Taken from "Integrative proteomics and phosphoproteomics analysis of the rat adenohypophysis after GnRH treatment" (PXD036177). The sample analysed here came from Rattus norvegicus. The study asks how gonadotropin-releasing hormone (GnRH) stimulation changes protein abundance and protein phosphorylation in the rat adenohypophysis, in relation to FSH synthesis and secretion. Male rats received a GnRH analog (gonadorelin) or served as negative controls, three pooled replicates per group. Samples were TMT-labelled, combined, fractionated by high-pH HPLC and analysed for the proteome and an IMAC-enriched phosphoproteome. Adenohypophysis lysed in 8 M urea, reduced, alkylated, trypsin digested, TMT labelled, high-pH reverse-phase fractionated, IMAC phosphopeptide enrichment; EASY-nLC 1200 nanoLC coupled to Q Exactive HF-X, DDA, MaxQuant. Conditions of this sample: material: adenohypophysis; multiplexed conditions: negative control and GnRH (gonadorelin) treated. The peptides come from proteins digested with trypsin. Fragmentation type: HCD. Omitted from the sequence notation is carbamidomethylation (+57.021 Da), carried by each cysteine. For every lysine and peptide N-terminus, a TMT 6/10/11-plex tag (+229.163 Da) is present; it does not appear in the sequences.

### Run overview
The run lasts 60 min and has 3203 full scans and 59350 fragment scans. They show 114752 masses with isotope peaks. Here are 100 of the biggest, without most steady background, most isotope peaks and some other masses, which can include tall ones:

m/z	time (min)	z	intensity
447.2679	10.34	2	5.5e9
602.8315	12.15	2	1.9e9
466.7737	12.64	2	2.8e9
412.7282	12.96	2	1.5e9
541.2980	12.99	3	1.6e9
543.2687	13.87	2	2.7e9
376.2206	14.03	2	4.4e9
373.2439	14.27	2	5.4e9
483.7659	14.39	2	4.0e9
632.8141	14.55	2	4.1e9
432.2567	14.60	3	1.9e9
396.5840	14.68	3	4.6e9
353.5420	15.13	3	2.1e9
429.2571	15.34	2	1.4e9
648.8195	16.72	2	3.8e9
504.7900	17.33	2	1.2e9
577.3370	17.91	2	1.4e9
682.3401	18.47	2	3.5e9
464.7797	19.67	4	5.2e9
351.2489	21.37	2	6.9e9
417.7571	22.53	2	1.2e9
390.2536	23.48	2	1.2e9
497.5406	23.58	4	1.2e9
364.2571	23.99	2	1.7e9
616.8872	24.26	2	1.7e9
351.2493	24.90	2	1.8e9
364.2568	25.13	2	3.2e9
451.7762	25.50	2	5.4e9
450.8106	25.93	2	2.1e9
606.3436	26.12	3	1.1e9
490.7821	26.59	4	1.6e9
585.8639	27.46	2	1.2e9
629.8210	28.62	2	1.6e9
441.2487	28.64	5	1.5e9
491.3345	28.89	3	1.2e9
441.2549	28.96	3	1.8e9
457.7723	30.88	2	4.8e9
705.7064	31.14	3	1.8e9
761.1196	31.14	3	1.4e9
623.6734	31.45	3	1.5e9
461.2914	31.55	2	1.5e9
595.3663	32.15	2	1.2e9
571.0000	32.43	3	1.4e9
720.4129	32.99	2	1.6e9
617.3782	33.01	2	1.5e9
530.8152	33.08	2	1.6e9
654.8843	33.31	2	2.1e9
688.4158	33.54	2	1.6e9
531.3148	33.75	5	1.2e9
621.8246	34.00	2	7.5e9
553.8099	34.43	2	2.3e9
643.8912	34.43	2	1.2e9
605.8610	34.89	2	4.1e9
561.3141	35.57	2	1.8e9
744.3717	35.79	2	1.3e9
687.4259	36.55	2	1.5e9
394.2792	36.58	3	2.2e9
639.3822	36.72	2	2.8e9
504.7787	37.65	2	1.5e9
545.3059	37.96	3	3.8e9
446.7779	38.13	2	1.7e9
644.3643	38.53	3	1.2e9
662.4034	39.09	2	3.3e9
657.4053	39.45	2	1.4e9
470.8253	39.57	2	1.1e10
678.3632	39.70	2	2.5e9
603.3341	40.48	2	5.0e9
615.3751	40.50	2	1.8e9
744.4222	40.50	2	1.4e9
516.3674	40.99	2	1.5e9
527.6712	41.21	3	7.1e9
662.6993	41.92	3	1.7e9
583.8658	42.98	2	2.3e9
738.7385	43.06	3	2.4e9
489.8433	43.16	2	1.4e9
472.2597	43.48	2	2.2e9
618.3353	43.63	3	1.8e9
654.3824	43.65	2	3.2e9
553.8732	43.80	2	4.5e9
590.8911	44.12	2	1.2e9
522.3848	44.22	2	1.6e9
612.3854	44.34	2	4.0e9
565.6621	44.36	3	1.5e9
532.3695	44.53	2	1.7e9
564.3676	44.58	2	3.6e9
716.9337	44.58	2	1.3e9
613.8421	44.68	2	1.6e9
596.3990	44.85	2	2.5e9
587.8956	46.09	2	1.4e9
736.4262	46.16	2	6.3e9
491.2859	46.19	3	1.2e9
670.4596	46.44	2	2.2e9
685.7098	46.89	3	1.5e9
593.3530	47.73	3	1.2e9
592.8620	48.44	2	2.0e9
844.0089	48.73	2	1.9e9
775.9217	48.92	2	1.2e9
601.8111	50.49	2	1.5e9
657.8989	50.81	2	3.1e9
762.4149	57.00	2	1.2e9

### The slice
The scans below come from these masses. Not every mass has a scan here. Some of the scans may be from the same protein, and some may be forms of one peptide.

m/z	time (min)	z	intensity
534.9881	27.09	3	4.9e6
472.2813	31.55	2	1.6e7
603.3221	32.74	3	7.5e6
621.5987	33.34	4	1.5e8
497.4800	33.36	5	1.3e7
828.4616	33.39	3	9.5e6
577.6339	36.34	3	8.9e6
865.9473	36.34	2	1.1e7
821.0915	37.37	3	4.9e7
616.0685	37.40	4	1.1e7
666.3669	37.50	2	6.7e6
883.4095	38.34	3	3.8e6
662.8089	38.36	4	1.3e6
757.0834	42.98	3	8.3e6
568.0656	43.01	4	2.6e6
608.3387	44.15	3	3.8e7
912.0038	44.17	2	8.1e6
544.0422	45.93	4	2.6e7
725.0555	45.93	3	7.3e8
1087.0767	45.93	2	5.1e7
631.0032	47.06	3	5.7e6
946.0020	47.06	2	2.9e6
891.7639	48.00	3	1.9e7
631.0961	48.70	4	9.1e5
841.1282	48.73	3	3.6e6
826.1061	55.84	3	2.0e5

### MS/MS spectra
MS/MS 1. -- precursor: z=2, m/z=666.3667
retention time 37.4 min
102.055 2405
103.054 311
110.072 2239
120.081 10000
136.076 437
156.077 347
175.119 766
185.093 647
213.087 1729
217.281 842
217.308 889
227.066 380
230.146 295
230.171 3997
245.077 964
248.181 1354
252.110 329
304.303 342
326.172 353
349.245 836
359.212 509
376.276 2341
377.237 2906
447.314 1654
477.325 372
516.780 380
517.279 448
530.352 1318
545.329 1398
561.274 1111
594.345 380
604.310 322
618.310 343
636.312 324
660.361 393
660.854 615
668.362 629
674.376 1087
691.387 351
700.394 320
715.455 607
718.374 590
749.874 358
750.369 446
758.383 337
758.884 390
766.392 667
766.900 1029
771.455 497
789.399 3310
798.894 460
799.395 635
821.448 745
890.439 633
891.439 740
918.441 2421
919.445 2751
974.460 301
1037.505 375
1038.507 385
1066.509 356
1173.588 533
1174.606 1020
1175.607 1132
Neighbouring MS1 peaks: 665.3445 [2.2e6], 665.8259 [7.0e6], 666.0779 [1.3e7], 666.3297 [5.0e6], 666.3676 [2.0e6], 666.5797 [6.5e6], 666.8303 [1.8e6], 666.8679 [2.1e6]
Candidate peptides:
1) ESDFFTK | fairly high, 95%
From: Vacuolar protein sorting-associated protein 54 (Vps54, Q9JMK8)
Assigned peaks:
376.276: y1+
477.325: y2+
771.455: y4+
359.212: b1+
561.274: b3+
102.055: imm E
120.081: imm F
230.171: whole tag

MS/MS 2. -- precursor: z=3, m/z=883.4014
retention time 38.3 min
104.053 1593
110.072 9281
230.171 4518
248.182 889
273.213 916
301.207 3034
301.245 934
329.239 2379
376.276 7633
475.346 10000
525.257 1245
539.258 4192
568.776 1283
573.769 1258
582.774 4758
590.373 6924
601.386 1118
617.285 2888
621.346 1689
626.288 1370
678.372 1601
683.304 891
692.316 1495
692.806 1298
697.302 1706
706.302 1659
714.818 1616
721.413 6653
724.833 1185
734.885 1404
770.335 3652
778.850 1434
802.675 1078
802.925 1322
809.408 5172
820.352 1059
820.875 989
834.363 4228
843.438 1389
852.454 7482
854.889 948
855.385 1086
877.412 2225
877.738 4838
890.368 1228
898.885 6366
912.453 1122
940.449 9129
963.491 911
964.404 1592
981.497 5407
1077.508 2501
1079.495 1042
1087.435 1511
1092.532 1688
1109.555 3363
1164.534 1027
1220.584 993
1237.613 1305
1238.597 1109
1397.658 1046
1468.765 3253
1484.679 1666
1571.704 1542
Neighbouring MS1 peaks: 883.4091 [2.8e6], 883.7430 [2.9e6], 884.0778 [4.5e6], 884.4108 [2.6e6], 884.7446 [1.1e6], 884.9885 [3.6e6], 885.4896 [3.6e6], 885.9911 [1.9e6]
Candidate peptides:
1) VYEGMMHSSCQQEMMDVK | fairly high, 90%
From: Acyl-protein thioesterase 1 (Lypla1, P70470)
Assigned peaks:
376.276: y1+
475.346: y2+
590.373: y3+
721.413: y4+
852.454: y5+
981.497: y6+
1109.555: y7+
1237.613: y8+
1397.658: y9+
1484.679: y10+
1571.704: y11+
854.889: y12++
329.239: b1+
621.346: b3+
678.372: b4+
809.408: b5+
940.449: b6+
1077.508: b7+
539.258: b7++
1164.534: b8+
582.774: b8++
626.288: b9++
706.302: b10++
770.335: b11++
834.363: b12++
898.885: b13++
964.404: b14++
1087.435: b16++
963.491: y6-H2O+
1092.532: y7-NH3+
1220.584: y8-NH3+
573.769: b8-H2O++
617.285: b9-H2O++
697.302: b10-H2O++
890.368: b13-NH3++
301.245: a1+
912.453: a6+
877.412: precursor-H2O+++
877.738: precursor-NH3+++
104.053: imm M
110.072: imm H
230.171: whole tag
855.385: y12++ isotope

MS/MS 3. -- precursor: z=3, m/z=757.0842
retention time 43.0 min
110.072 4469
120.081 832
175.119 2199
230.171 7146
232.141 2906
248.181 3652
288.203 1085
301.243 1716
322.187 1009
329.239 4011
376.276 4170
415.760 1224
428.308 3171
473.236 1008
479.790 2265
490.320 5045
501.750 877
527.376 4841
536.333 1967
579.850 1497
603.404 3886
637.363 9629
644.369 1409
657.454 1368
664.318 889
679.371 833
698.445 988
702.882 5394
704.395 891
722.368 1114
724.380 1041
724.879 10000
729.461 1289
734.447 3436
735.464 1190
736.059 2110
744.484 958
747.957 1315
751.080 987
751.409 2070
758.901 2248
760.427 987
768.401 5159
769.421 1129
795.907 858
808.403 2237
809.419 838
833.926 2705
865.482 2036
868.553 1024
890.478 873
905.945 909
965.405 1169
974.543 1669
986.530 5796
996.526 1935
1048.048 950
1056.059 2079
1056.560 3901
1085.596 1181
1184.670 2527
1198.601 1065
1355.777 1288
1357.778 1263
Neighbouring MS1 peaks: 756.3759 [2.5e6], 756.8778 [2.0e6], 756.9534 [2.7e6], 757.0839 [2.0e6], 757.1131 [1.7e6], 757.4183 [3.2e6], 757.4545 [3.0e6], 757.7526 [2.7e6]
Candidate peptides:
1) NKEQLSDMMMINK | high, 99%
From: IQ motif containing GTPase activating protein 1 (Iqgap1, A0A8I6AJK7)
Assigned peaks:
376.276: y1+
490.320: y2+
603.404: y3+
734.447: y4+
865.482: y5+
996.526: y6+
415.760: b3++
479.790: b4++
536.333: b5++
579.850: b6++
637.363: b7++
702.882: b8++
768.401: b9++
833.926: b10++
751.080: precursor-H2O+++
751.409: precursor-NH3+++
230.171: whole tag
Likely co-fragmented peptide: VVVPELSAGVASR (2+, m/z 756.95): y1+ 175.119, b2+ 428.308, b3+ 527.376, y10+ 986.530, y11+ 1085.596, y12+ 1184.670

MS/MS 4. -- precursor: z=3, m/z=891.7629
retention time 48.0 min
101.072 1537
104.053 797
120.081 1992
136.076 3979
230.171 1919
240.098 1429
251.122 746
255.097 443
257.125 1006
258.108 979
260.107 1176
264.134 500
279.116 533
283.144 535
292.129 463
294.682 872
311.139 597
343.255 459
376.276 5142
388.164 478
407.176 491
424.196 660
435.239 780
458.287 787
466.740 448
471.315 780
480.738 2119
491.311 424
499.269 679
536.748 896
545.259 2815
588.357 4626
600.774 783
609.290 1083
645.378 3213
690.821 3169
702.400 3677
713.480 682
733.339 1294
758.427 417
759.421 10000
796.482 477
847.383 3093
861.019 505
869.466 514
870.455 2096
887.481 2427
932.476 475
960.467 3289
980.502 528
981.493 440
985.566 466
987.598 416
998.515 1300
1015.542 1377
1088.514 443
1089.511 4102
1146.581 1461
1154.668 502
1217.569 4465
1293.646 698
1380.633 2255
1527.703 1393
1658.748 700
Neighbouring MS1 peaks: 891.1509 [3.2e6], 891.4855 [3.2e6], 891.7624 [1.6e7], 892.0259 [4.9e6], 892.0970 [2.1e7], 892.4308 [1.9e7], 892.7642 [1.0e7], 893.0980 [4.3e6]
Candidate peptides:
1) IDCDNLEQYFMQQGGGPDK | high, 99%
From: ATP-dependent RNA helicase DDX1 (Ddx1, Q641Y8)
Assigned peaks:
376.276: y1+
588.357: y3+
294.682: y3++
645.378: y4+
702.400: y5+
759.421: y6+
887.481: y7+
1015.542: y8+
1146.581: y9+
1293.646: y10+
343.255: b1+
458.287: b2+
733.339: b4+
847.383: b5+
960.467: b6+
1089.511: b7+
1217.569: b8+
1380.633: b9+
1527.703: b10+
1658.748: b11+
869.466: y7-H2O+
870.455: y7-NH3+
435.239: y7-H2O++
998.515: y8-NH3+
499.269: y8-H2O++
932.476: a6+
240.098: internal EQ-H2O
251.122: internal FM-CO
257.125: internal QQ
258.108: internal EQ
260.107: internal MQ
264.134: internal QY-CO
279.116: internal FM
283.144: internal YF-CO
292.129: internal QY
311.139: internal YF
388.164: internal MQQ
407.176: internal FMQ
101.072: imm Q
104.053: imm M
120.081: imm F
136.076: imm Y
230.171: whole tag

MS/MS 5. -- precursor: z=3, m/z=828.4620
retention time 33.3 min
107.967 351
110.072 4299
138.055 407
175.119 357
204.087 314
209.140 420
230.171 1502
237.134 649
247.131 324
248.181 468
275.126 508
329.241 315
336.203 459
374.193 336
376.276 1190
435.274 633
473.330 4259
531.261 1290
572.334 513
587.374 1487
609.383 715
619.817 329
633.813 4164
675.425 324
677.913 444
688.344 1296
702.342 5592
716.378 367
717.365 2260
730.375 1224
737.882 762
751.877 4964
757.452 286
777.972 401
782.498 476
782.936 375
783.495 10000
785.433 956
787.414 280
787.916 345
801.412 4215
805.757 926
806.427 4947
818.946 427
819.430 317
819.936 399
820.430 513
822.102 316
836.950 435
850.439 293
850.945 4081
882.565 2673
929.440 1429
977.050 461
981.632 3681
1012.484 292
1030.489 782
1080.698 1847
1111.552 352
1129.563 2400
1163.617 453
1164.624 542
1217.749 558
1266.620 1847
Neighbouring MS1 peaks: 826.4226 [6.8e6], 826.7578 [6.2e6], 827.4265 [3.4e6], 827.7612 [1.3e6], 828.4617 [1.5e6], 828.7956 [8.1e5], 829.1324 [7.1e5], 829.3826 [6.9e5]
Candidate peptides:
1) GEDSVPDTVHHVVVPVNPK | high, 99%
From: ATP-dependent RNA helicase DDX1 (Ddx1, Q641Y8)
Assigned peaks:
376.276: y1+
473.330: y2+
587.374: y3+
783.495: y5+
882.565: y6+
981.632: y7+
1080.698: y8+
1217.749: y9+
609.383: y9++
677.913: y10++
777.972: y12++
531.261: b3+
717.365: b5+
929.440: b7+
1030.489: b8+
1129.563: b9+
1266.620: b10+
633.813: b10++
702.342: b11++
751.877: b12++
801.412: b13++
850.945: b14++
1012.484: b8-H2O+
1111.552: b9-H2O+
209.140: internal VH-CO
237.134: internal VH
247.131: internal HH-CO
275.126: internal HH
336.203: internal HVV
374.193: internal VHH
435.274: internal HVVV
110.072: imm H
230.171: whole tag

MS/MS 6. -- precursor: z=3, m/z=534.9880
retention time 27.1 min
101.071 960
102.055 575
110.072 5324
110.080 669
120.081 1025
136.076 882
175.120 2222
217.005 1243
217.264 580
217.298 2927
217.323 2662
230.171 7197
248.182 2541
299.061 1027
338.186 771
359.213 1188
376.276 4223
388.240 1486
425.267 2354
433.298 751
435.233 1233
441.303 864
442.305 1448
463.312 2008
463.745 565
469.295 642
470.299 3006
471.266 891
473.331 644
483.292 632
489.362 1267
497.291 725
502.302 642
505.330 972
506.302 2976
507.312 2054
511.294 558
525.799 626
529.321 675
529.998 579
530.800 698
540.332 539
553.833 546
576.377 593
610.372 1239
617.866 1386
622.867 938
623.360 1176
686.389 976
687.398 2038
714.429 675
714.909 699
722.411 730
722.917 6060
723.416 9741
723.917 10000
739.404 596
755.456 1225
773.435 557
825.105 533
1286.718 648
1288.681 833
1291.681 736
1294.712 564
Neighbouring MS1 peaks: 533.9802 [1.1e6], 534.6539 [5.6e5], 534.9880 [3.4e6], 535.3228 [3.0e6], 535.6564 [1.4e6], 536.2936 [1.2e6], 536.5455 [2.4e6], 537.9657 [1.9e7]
Candidate peptides:
1) ENKYFSK | fairly high, 90%
From: Glycoprotein hormones alpha chain (Cga, P11962)
Assigned peaks:
376.276: y1+
463.312: y2+
610.372: y3+
773.435: y4+
622.867: y6++
359.213: b1+
497.291: b4++
529.321: precursor-NH3+++
102.055: imm E
120.081: imm F
136.076: imm Y
230.171: whole tag

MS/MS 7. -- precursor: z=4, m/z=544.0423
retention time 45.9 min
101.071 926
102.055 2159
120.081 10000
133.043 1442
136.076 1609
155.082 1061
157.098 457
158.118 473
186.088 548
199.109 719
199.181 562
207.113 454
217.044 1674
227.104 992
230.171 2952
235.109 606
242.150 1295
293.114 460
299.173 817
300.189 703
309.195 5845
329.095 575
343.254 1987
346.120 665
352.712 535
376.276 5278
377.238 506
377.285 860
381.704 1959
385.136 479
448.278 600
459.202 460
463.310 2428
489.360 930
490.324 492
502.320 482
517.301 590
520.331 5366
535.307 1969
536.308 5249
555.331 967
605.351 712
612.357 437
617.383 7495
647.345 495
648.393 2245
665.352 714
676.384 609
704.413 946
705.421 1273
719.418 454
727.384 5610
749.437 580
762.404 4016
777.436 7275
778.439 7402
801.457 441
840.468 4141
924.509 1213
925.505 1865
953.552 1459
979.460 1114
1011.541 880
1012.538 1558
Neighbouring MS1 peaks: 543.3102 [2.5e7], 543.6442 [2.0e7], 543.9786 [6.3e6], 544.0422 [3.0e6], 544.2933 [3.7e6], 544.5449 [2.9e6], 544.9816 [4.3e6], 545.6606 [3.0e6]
Candidate peptides:
1) LPDGDLIIQGCPECK | high, 99%
From: Glycoprotein hormones alpha chain (Cga, P11962)
Assigned peaks:
376.276: y1+
536.308: y2+
665.352: y3+
762.404: y4+
381.704: y4++
979.460: y6+
343.254: b1+
555.331: b3+
612.357: b4+
727.384: b5+
840.468: b6+
953.552: b7+
647.345: y3-H2O+
299.173: internal IQG
346.120: internal QGC
385.136: internal PDGD
459.202: internal IQGC
101.071: imm Q
102.055: imm E
133.043: imm C(cam)
230.171: whole tag

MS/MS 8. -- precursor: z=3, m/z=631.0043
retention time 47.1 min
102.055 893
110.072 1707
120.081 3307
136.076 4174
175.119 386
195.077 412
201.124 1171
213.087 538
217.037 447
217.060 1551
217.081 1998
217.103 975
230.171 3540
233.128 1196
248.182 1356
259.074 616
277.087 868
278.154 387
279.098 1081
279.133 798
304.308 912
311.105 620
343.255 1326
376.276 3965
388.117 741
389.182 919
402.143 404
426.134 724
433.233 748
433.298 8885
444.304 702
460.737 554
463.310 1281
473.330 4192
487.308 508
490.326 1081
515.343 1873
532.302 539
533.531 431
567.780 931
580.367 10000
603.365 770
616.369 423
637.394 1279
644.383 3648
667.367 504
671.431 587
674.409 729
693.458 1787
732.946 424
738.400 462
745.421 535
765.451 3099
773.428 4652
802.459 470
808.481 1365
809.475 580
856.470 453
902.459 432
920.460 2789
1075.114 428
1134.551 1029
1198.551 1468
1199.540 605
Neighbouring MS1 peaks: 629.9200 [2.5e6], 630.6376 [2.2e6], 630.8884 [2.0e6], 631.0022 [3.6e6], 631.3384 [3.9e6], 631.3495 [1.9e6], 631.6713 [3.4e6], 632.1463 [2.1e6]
Candidate peptides:
1) ITAEEM[Oxidation]YDIFGK | high, 99%
From: Splicing factor 3B, subunit 6 (Sf3b6, M0R835)
Assigned peaks:
376.276: y1+
433.298: y2+
580.367: y3+
693.458: y4+
808.481: y5+
343.255: b1+
444.304: b2+
515.343: b3+
644.383: b4+
773.428: b5+
920.460: b6+
1198.551: b8+
856.470: b6-CH4SO+
902.459: b6-H2O+
1134.551: b8-CH4SO+
259.074: internal EM[Oxidation]-H2O
277.087: internal EM[Oxidation]
279.098: internal YD
311.105: internal M[Oxidation]Y
426.134: internal M[Oxidation]YD
102.055: imm E
120.081: imm F
136.076: imm Y
230.171: whole tag

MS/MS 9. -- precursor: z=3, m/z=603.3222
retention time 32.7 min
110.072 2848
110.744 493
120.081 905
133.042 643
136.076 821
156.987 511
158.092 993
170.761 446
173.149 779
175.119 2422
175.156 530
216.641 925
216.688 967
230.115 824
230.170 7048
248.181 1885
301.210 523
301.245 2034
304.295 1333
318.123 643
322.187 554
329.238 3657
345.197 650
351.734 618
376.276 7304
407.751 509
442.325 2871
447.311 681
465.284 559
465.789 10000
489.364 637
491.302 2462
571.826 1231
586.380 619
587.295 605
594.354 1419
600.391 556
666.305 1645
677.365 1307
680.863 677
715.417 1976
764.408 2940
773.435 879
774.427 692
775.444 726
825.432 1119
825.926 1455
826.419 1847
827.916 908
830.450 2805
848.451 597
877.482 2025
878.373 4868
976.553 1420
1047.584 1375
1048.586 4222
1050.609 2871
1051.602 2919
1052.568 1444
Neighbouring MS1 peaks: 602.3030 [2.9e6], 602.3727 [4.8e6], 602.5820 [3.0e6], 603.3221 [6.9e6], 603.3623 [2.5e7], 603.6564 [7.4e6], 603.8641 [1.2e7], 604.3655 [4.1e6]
Candidate peptides:
1) DKLDPDMSLCR | high, 98%
From: Procollagen-lysine,2-oxoglutarate 5-dioxygenase 2 (Plod2, Q811A3)
Assigned peaks:
175.119: y1+
666.305: y5+
345.197: b1+
351.734: b2++
465.789: b4++
571.826: b6++
680.863: b8++
158.092: y1-NH3+
318.123: y2-NH3+
586.380: internal KLD
133.042: imm C(cam)
230.170: whole tag

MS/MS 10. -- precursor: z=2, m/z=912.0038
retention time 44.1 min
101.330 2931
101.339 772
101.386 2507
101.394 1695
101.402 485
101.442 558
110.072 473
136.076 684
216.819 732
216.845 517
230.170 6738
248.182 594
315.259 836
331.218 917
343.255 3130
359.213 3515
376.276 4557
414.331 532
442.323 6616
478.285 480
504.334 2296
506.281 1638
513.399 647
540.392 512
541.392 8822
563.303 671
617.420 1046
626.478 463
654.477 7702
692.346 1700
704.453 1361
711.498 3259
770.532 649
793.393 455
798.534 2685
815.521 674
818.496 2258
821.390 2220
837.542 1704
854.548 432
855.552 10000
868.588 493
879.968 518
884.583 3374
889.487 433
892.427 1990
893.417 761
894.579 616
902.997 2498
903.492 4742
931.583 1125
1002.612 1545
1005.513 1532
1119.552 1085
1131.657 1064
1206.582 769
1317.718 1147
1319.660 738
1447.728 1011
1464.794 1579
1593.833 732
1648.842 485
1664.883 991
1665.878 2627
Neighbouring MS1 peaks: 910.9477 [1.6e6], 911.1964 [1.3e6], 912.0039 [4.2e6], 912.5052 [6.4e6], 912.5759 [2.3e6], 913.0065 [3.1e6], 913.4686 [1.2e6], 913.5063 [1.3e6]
Candidate peptides:
1) EFGEEALNSLQK | high, 99%
From: ADP-ribose pyrophosphatase, mitochondrial (Nudt9, Q5XIG0)
Assigned peaks:
376.276: y1+
504.334: y2+
617.420: y3+
704.453: y4+
818.496: y5+
931.583: y6+
1002.612: y7+
1131.657: y8+
1317.718: y10+
1464.794: y11+
359.213: b1+
506.281: b2+
563.303: b3+
692.346: b4+
821.390: b5+
892.427: b6+
1005.513: b7+
1119.552: b8+
1206.582: b9+
1319.660: b10+
1447.728: b11+
331.218: a1+
478.285: a2+
793.393: a5+
902.997: precursor-H2O++
903.492: precursor-NH3++
230.170: whole tag

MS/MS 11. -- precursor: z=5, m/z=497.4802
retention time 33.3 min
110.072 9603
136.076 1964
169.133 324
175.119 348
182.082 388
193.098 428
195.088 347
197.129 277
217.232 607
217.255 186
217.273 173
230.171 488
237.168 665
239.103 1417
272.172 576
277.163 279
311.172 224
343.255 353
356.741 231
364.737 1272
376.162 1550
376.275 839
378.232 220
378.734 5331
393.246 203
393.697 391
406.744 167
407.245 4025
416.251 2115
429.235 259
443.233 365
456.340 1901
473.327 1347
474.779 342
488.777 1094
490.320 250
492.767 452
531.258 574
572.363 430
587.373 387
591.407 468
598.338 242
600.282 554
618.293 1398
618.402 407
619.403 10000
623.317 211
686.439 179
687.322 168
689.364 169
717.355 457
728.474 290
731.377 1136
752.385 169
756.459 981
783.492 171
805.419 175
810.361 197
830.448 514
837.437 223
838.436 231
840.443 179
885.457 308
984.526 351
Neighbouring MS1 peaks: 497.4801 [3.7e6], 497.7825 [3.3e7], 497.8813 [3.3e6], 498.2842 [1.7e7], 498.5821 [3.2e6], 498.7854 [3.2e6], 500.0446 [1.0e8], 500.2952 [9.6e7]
The same neutral mass as scan 5, in a different charge state and at about the same time. The peaks in common include scan 5's b3+, b5+, y1+, y2+, y3+ and y5+.
Candidate peptides:
1) GEDSVPDTVHHVVVPVNPK | fairly high, 90%
From: ATP-dependent RNA helicase DDX1 (Ddx1, Q641Y8)
Assigned peaks:
376.275: y1+
473.327: y2+
237.168: y2++
587.373: y3+
686.439: y4+
783.492: y5+
531.258: b3+
618.293: b4+
717.355: b5+
600.282: b4-H2O+
689.364: a5+
311.172: internal PVN
687.322: internal PDTVHH
110.072: imm H
230.171: whole tag

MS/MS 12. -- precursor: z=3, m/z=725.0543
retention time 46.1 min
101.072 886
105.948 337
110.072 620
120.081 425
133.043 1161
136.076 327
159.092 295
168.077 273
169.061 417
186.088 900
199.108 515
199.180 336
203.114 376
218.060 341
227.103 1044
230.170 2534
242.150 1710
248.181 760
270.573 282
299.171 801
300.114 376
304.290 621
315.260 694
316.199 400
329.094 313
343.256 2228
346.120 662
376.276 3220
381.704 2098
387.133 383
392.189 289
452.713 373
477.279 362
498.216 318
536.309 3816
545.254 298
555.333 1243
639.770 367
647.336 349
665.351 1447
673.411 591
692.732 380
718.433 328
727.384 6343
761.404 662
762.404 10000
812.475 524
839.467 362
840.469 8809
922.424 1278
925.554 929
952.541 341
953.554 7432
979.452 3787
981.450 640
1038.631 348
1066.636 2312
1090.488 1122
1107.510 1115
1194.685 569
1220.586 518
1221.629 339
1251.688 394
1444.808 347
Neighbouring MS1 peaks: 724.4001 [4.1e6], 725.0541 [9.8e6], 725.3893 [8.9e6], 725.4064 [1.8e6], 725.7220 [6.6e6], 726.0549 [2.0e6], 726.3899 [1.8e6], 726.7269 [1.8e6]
Same neutral mass as scan 7, in a different charge state and at about the same time. Shared peaks include that scan's b6+, b7+, y1+, y2+, y3+, y4+, y4++ and y6+.
Candidate peptides:
1) LPDGDLIIQGCPECK | high, 99%
From: Glycoprotein hormones alpha chain (Cga, P11962)
Assigned peaks:
376.276: y1+
536.309: y2+
665.351: y3+
762.404: y4+
381.704: y4++
922.424: y5+
979.452: y6+
1107.510: y7+
1220.586: y8+
343.256: b1+
555.333: b3+
727.384: b5+
840.469: b6+
953.554: b7+
1066.636: b8+
1194.685: b9+
647.336: y3-H2O+
452.713: y5-H2O++
1090.488: y7-NH3+
545.254: y7-H2O++
315.260: a1+
812.475: a6+
925.554: a7+
186.088: internal QG
199.108: internal PE-CO
218.060: internal GC
227.103: internal PE
242.150: internal IQ
299.171: internal IQG
346.120: internal QGC
387.133: internal CPE
101.072: imm Q
133.043: imm C(cam)
230.170: whole tag

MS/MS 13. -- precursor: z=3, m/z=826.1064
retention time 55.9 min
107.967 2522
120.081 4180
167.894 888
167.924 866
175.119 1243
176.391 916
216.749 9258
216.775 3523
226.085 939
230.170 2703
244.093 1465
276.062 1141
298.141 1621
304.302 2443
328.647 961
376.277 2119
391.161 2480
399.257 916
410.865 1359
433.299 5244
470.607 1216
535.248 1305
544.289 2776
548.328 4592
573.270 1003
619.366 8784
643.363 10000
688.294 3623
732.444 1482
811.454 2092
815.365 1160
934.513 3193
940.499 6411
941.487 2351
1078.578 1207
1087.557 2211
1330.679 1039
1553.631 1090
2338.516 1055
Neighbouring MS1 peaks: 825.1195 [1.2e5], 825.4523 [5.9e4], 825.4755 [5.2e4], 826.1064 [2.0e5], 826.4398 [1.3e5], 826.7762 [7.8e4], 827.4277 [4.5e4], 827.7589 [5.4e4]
Candidate peptides:
1) QADVPAEFQDLVDSIADGK | high, 99%
From: Vacuolar protein sorting-associated protein 54 (Vps54, Q9JMK8)
Assigned peaks:
376.277: y1+
433.299: y2+
548.328: y3+
619.366: y4+
732.444: y5+
934.513: y7+
544.289: b3+
643.363: b4+
811.454: b6+
940.499: b7+
1087.557: b8+
244.093: internal QD
298.141: internal PAE
391.161: internal FQD
573.270: internal PAEFQ
688.294: internal PAEFQD
120.081: imm F
230.170: whole tag

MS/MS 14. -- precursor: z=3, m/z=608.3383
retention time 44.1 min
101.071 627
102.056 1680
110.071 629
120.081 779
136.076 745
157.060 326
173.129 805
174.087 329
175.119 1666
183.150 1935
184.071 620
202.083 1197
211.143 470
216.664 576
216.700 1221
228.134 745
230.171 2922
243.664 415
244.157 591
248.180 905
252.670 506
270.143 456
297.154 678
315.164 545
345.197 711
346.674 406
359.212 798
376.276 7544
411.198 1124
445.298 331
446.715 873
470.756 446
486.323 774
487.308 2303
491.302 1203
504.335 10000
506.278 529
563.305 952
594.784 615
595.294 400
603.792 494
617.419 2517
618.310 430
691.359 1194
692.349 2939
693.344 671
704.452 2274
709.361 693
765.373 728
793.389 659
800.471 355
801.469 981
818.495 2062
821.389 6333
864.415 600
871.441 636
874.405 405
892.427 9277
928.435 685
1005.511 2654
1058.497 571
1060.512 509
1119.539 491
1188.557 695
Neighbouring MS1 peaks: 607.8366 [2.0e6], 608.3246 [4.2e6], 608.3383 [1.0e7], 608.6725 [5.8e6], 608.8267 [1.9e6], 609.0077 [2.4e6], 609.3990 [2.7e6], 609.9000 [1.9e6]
The same neutral mass as scan 10, at another charge and at about the same time. Recurring here: scan 10's b5+, b6+, b7+, y1+, y2+, y3+, y4+ and y5+.
Candidate peptides:
1) EFGEEALNSLQK | high, 99%
From: ADP-ribose pyrophosphatase, mitochondrial (Nudt9, Q5XIG0)
Assigned peaks:
376.276: y1+
504.335: y2+
252.670: y2++
617.419: y3+
704.452: y4+
818.495: y5+
359.212: b1+
506.278: b2+
563.305: b3+
692.349: b4+
821.389: b5+
892.427: b6+
1005.511: b7+
486.323: y2-H2O+
487.308: y2-NH3+
244.157: y2-NH3++
801.469: y5-NH3+
793.389: a5+
174.087: internal NS-CO
184.071: internal NS-H2O
202.083: internal NS
228.134: internal LN
297.154: internal LNS-H2O
315.164: internal LNS
101.071: imm Q
102.056: imm E
120.081: imm F
230.171: whole tag

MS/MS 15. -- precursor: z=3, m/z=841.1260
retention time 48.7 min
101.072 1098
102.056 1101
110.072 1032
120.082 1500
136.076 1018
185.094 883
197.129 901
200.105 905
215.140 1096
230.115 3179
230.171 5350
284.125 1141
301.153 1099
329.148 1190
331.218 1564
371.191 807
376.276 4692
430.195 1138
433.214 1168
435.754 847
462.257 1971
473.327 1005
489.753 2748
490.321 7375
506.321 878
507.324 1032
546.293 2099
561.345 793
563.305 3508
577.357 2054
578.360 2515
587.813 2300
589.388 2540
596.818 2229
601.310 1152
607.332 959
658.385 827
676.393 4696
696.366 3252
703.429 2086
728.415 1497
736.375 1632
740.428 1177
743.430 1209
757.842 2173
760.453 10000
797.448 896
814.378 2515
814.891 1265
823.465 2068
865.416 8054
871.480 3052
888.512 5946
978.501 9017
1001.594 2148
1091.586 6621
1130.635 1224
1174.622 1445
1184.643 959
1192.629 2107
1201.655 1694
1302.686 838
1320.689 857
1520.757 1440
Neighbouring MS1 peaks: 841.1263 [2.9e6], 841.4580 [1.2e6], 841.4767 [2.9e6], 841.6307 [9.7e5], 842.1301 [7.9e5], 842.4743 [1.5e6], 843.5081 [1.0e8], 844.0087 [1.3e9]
Candidate peptides:
1) DVYEELLTQAEIQGNVNK | high, 99%
From: IQ motif containing GTPase activating protein 1 (Iqgap1, A0A8I6AJK7)
Assigned peaks:
376.276: y1+
490.321: y2+
589.388: y3+
703.429: y4+
760.453: y5+
888.512: y6+
1001.594: y7+
1130.635: y8+
607.332: b3+
736.375: b4+
865.416: b5+
978.501: b6+
1091.586: b7+
1192.629: b8+
1320.689: b9+
1520.757: b11+
743.430: y5-NH3+
871.480: y6-NH3+
1184.643: y9-NH3+
1174.622: b8-H2O+
1302.686: b9-H2O+
197.129: internal LT-H2O
200.105: internal QA
215.140: internal LT
230.115: internal TQ
301.153: internal TQA
329.148: internal QAE
371.191: internal EIQ
430.195: internal TQAE
101.072: imm Q
102.056: imm E
136.076: imm Y
230.171: whole tag

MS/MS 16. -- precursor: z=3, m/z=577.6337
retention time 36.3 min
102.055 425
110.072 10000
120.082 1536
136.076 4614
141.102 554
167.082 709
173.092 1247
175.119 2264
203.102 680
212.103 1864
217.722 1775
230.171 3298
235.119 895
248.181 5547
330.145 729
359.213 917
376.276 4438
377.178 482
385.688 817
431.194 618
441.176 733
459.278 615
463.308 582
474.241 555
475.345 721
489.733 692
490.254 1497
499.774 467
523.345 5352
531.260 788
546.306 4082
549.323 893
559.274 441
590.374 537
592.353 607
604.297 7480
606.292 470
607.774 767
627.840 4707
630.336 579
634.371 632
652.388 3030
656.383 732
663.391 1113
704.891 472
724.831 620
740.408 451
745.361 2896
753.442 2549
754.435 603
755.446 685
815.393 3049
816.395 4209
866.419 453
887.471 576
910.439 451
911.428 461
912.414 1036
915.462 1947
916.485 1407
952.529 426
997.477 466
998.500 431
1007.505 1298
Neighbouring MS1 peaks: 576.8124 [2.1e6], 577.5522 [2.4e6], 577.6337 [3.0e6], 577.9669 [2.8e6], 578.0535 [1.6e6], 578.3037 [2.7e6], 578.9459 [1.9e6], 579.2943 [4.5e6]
Candidate peptides:
1) EMNPNYTEFK | high, 99%
From: Glycogen synthase kinase-3 alpha (Gsk3a, P18265) (or a close relative)
Assigned peaks:
376.276: y1+
523.345: y2+
652.388: y3+
753.442: y4+
359.213: b1+
490.254: b2+
604.297: b3+
815.393: b5+
634.371: y3-H2O+
102.055: imm E
120.082: imm F
136.076: imm Y
230.171: whole tag

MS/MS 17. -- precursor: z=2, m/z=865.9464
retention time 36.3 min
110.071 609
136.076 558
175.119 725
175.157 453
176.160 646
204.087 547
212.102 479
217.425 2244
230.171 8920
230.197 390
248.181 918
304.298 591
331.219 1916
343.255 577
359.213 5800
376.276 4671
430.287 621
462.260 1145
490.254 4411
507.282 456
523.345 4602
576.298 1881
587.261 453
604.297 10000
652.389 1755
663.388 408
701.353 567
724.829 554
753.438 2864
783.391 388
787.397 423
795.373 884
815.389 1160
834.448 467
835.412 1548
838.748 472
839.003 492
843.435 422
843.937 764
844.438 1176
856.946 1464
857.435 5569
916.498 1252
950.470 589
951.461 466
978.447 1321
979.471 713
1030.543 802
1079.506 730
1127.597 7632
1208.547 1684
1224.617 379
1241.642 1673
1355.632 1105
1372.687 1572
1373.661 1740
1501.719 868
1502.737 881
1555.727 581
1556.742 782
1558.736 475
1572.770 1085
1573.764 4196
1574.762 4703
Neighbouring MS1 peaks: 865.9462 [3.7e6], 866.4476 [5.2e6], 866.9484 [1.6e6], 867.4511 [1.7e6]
The same neutral mass as scan 16, in a different charge state and at about the same time. The peaks in common include that scan's b1+, b2+, b3+, b5+, y1+, y2+, y3+ and y4+.
Candidate peptides:
1) EMNPNYTEFK | high, 99%
From: Glycogen synthase kinase-3 alpha (Gsk3a, P18265) (or a close relative)
Assigned peaks:
376.276: y1+
523.345: y2+
652.389: y3+
753.438: y4+
916.498: y5+
1030.543: y6+
1127.597: y7+
1241.642: y8+
1372.687: y9+
359.213: b1+
490.254: b2+
604.297: b3+
701.353: b4+
815.389: b5+
978.447: b6+
1079.506: b7+
1208.547: b8+
1224.617: y8-NH3+
331.219: a1+
462.260: a2+
576.298: a3+
787.397: a5+
856.946: precursor-H2O++
857.435: precursor-NH3++
212.102: internal NP
136.076: imm Y
230.171: whole tag

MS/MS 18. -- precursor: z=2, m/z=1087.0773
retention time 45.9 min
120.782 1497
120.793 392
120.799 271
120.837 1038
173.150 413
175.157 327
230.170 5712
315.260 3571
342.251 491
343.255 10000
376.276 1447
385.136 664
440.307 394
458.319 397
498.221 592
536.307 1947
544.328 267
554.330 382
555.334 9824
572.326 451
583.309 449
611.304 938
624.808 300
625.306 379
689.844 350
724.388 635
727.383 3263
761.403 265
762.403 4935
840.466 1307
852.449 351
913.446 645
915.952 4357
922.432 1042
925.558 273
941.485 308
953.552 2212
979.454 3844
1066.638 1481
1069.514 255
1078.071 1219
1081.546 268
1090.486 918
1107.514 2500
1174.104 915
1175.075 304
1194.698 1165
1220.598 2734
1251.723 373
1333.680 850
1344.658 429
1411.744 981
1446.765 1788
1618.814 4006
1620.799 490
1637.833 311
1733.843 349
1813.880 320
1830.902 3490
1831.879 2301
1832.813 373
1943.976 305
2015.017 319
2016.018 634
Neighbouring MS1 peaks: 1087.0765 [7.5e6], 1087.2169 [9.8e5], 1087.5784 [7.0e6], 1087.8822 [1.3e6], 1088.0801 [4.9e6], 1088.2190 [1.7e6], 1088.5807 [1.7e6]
The same neutral mass as scan 7, in a different charge state and at about the same time. Shared peaks include scan 7's b3+, b5+, b6+, b7+, y1+, y2+, y4+ and y6+.
Candidate peptides:
1) LPDGDLIIQGCPECK | high, 99%
From: Glycoprotein hormones alpha chain (Cga, P11962)
Assigned peaks:
376.276: y1+
536.307: y2+
762.403: y4+
922.432: y5+
979.454: y6+
1107.514: y7+
1220.598: y8+
1333.680: y9+
1446.765: y10+
1618.814: y12+
1733.843: y13+
1830.902: y14+
915.952: y14++
343.255: b1+
440.307: b2+
555.334: b3+
727.383: b5+
840.466: b6+
953.552: b7+
1066.638: b8+
1194.698: b9+
1251.723: b10+
1411.744: b11+
1637.833: b13+
1090.486: y7-NH3+
1813.880: y14-NH3+
315.260: a1+
925.558: a7+
1078.071: precursor-H2O++
385.136: internal PDGD
498.221: internal PDGDL
611.304: internal PDGDLI
230.170: whole tag

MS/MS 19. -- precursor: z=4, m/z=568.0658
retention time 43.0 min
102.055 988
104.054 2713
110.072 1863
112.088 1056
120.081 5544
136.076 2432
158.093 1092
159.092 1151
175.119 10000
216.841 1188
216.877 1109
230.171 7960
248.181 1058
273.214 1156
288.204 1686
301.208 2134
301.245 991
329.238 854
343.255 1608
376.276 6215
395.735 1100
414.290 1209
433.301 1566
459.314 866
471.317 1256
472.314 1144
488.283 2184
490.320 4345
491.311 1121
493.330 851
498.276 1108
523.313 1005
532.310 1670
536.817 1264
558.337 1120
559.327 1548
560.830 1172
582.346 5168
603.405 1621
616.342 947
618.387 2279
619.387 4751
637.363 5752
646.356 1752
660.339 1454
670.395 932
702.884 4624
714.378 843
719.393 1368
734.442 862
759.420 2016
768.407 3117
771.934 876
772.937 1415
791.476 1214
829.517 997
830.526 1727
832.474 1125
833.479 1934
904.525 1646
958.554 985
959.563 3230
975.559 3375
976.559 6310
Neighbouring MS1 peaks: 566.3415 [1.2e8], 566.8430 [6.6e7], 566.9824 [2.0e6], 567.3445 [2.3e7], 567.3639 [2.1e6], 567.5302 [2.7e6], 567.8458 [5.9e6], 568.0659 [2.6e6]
The same neutral mass as scan 3, in a different charge state and at about the same time. Recurring here: that scan's b7++, b8++, b9++, y1+, y2+, y3+ and y4+.
Candidate peptides:
1) NKEQLSDMMMINK | high, 99%
From: IQ motif containing GTPase activating protein 1 (Iqgap1, A0A8I6AJK7)
Assigned peaks:
376.276: y1+
490.320: y2+
603.405: y3+
734.442: y4+
830.526: b3+
637.363: b7++
702.884: b8++
768.407: b9++
102.055: imm E
104.054: imm M
230.171: whole tag

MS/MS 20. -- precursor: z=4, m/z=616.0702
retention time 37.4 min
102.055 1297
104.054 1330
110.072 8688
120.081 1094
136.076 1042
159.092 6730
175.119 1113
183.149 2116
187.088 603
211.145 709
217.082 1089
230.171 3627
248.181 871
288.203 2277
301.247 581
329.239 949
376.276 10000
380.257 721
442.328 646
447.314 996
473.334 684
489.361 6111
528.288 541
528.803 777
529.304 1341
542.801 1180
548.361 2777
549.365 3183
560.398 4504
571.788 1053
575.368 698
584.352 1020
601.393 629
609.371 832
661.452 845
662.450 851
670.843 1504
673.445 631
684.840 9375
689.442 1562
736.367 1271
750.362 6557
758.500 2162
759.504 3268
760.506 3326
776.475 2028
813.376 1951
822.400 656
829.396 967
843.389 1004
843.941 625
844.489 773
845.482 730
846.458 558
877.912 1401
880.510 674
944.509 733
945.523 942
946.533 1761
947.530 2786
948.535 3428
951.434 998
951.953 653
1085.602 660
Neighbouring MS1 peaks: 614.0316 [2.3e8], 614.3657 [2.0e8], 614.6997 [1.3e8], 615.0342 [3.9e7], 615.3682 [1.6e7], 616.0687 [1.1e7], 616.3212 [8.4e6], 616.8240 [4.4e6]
Candidate peptides:
1) DNTRPGANSPEMWSEAIK | fairly high, 90%
From: ATP-dependent RNA helicase DDX1 (Ddx1, Q641Y8)
Assigned peaks:
376.276: y1+
489.361: y2+
560.398: y3+
689.442: y4+
776.475: y5+
571.788: b9++
684.840: b11++
750.362: b12++
951.434: b15++
945.523: y6-NH3+
877.912: b14-H2O++
217.082: internal SE
102.055: imm E
104.054: imm M
159.092: imm W
230.171: whole tag

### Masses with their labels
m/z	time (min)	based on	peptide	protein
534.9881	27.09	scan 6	ENKYFSK	Cga
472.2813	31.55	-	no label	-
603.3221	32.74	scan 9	DKLDPDMSLCR	Plod2
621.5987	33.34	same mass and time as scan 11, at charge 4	GEDSVPDTVHHVVVPVNPK	Ddx1
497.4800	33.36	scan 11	GEDSVPDTVHHVVVPVNPK	Ddx1
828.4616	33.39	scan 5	GEDSVPDTVHHVVVPVNPK	Ddx1
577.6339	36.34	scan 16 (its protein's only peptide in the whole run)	EMNPNYTEFK	Gsk3a (or a close relative) (rests on one peptide)
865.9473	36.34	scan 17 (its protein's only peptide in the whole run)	EMNPNYTEFK	Gsk3a (or a close relative) (rests on one peptide)
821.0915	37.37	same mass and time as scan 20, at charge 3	DNTRPGANSPEMWSEAIK	Ddx1
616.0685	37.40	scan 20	DNTRPGANSPEMWSEAIK	Ddx1
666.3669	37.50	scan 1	ESDFFTK	Vps54
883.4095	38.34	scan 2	VYEGMMHSSCQQEMMDVK	Lypla1
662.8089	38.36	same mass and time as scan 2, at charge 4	VYEGMMHSSCQQEMMDVK	Lypla1
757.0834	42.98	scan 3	NKEQLSDMMMINK	Iqgap1
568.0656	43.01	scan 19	NKEQLSDMMMINK	Iqgap1
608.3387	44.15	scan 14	EFGEEALNSLQK	Nudt9
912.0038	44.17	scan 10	EFGEEALNSLQK	Nudt9
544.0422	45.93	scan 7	LPDGDLIIQGCPECK	Cga
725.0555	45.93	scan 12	LPDGDLIIQGCPECK	Cga
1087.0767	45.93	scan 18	LPDGDLIIQGCPECK	Cga
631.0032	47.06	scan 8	ITAEEM[Oxidation]YDIFGK	Sf3b6
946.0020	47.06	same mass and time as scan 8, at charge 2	ITAEEM[Oxidation]YDIFGK	Sf3b6
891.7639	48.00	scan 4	IDCDNLEQYFMQQGGGPDK	Ddx1
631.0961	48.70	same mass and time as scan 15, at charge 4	DVYEELLTQAEIQGNVNK	Iqgap1
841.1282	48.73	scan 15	DVYEELLTQAEIQGNVNK	Iqgap1
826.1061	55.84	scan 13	QADVPAEFQDLVDSIADGK	Vps54

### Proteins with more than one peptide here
- Scans 1 and 13: 2 peptides of Vacuolar protein sorting-associated protein 54 (Vps54, Q9JMK8). These scans cover residues 74-80 and 682-700 of its 965 residues.
- Scans 3, 15 and 19: 2 peptides of IQ motif containing GTPase activating protein 1 (Iqgap1, A0A8I6AJK7). These scans cover residues 404-421 and 1060-1072 of its 1776 residues.
- Scans 4, 5, 11 and 20: 3 peptides of ATP-dependent RNA helicase DDX1 (Ddx1, Q641Y8). These scans cover residues 433-451, 473-490 and 517-535 of its 740 residues.
- Scans 6, 7, 12 and 18: 2 peptides of Glycoprotein hormones alpha chain (Cga, P11962). These scans cover residues 25-39 and 42-48 of its 120 residues.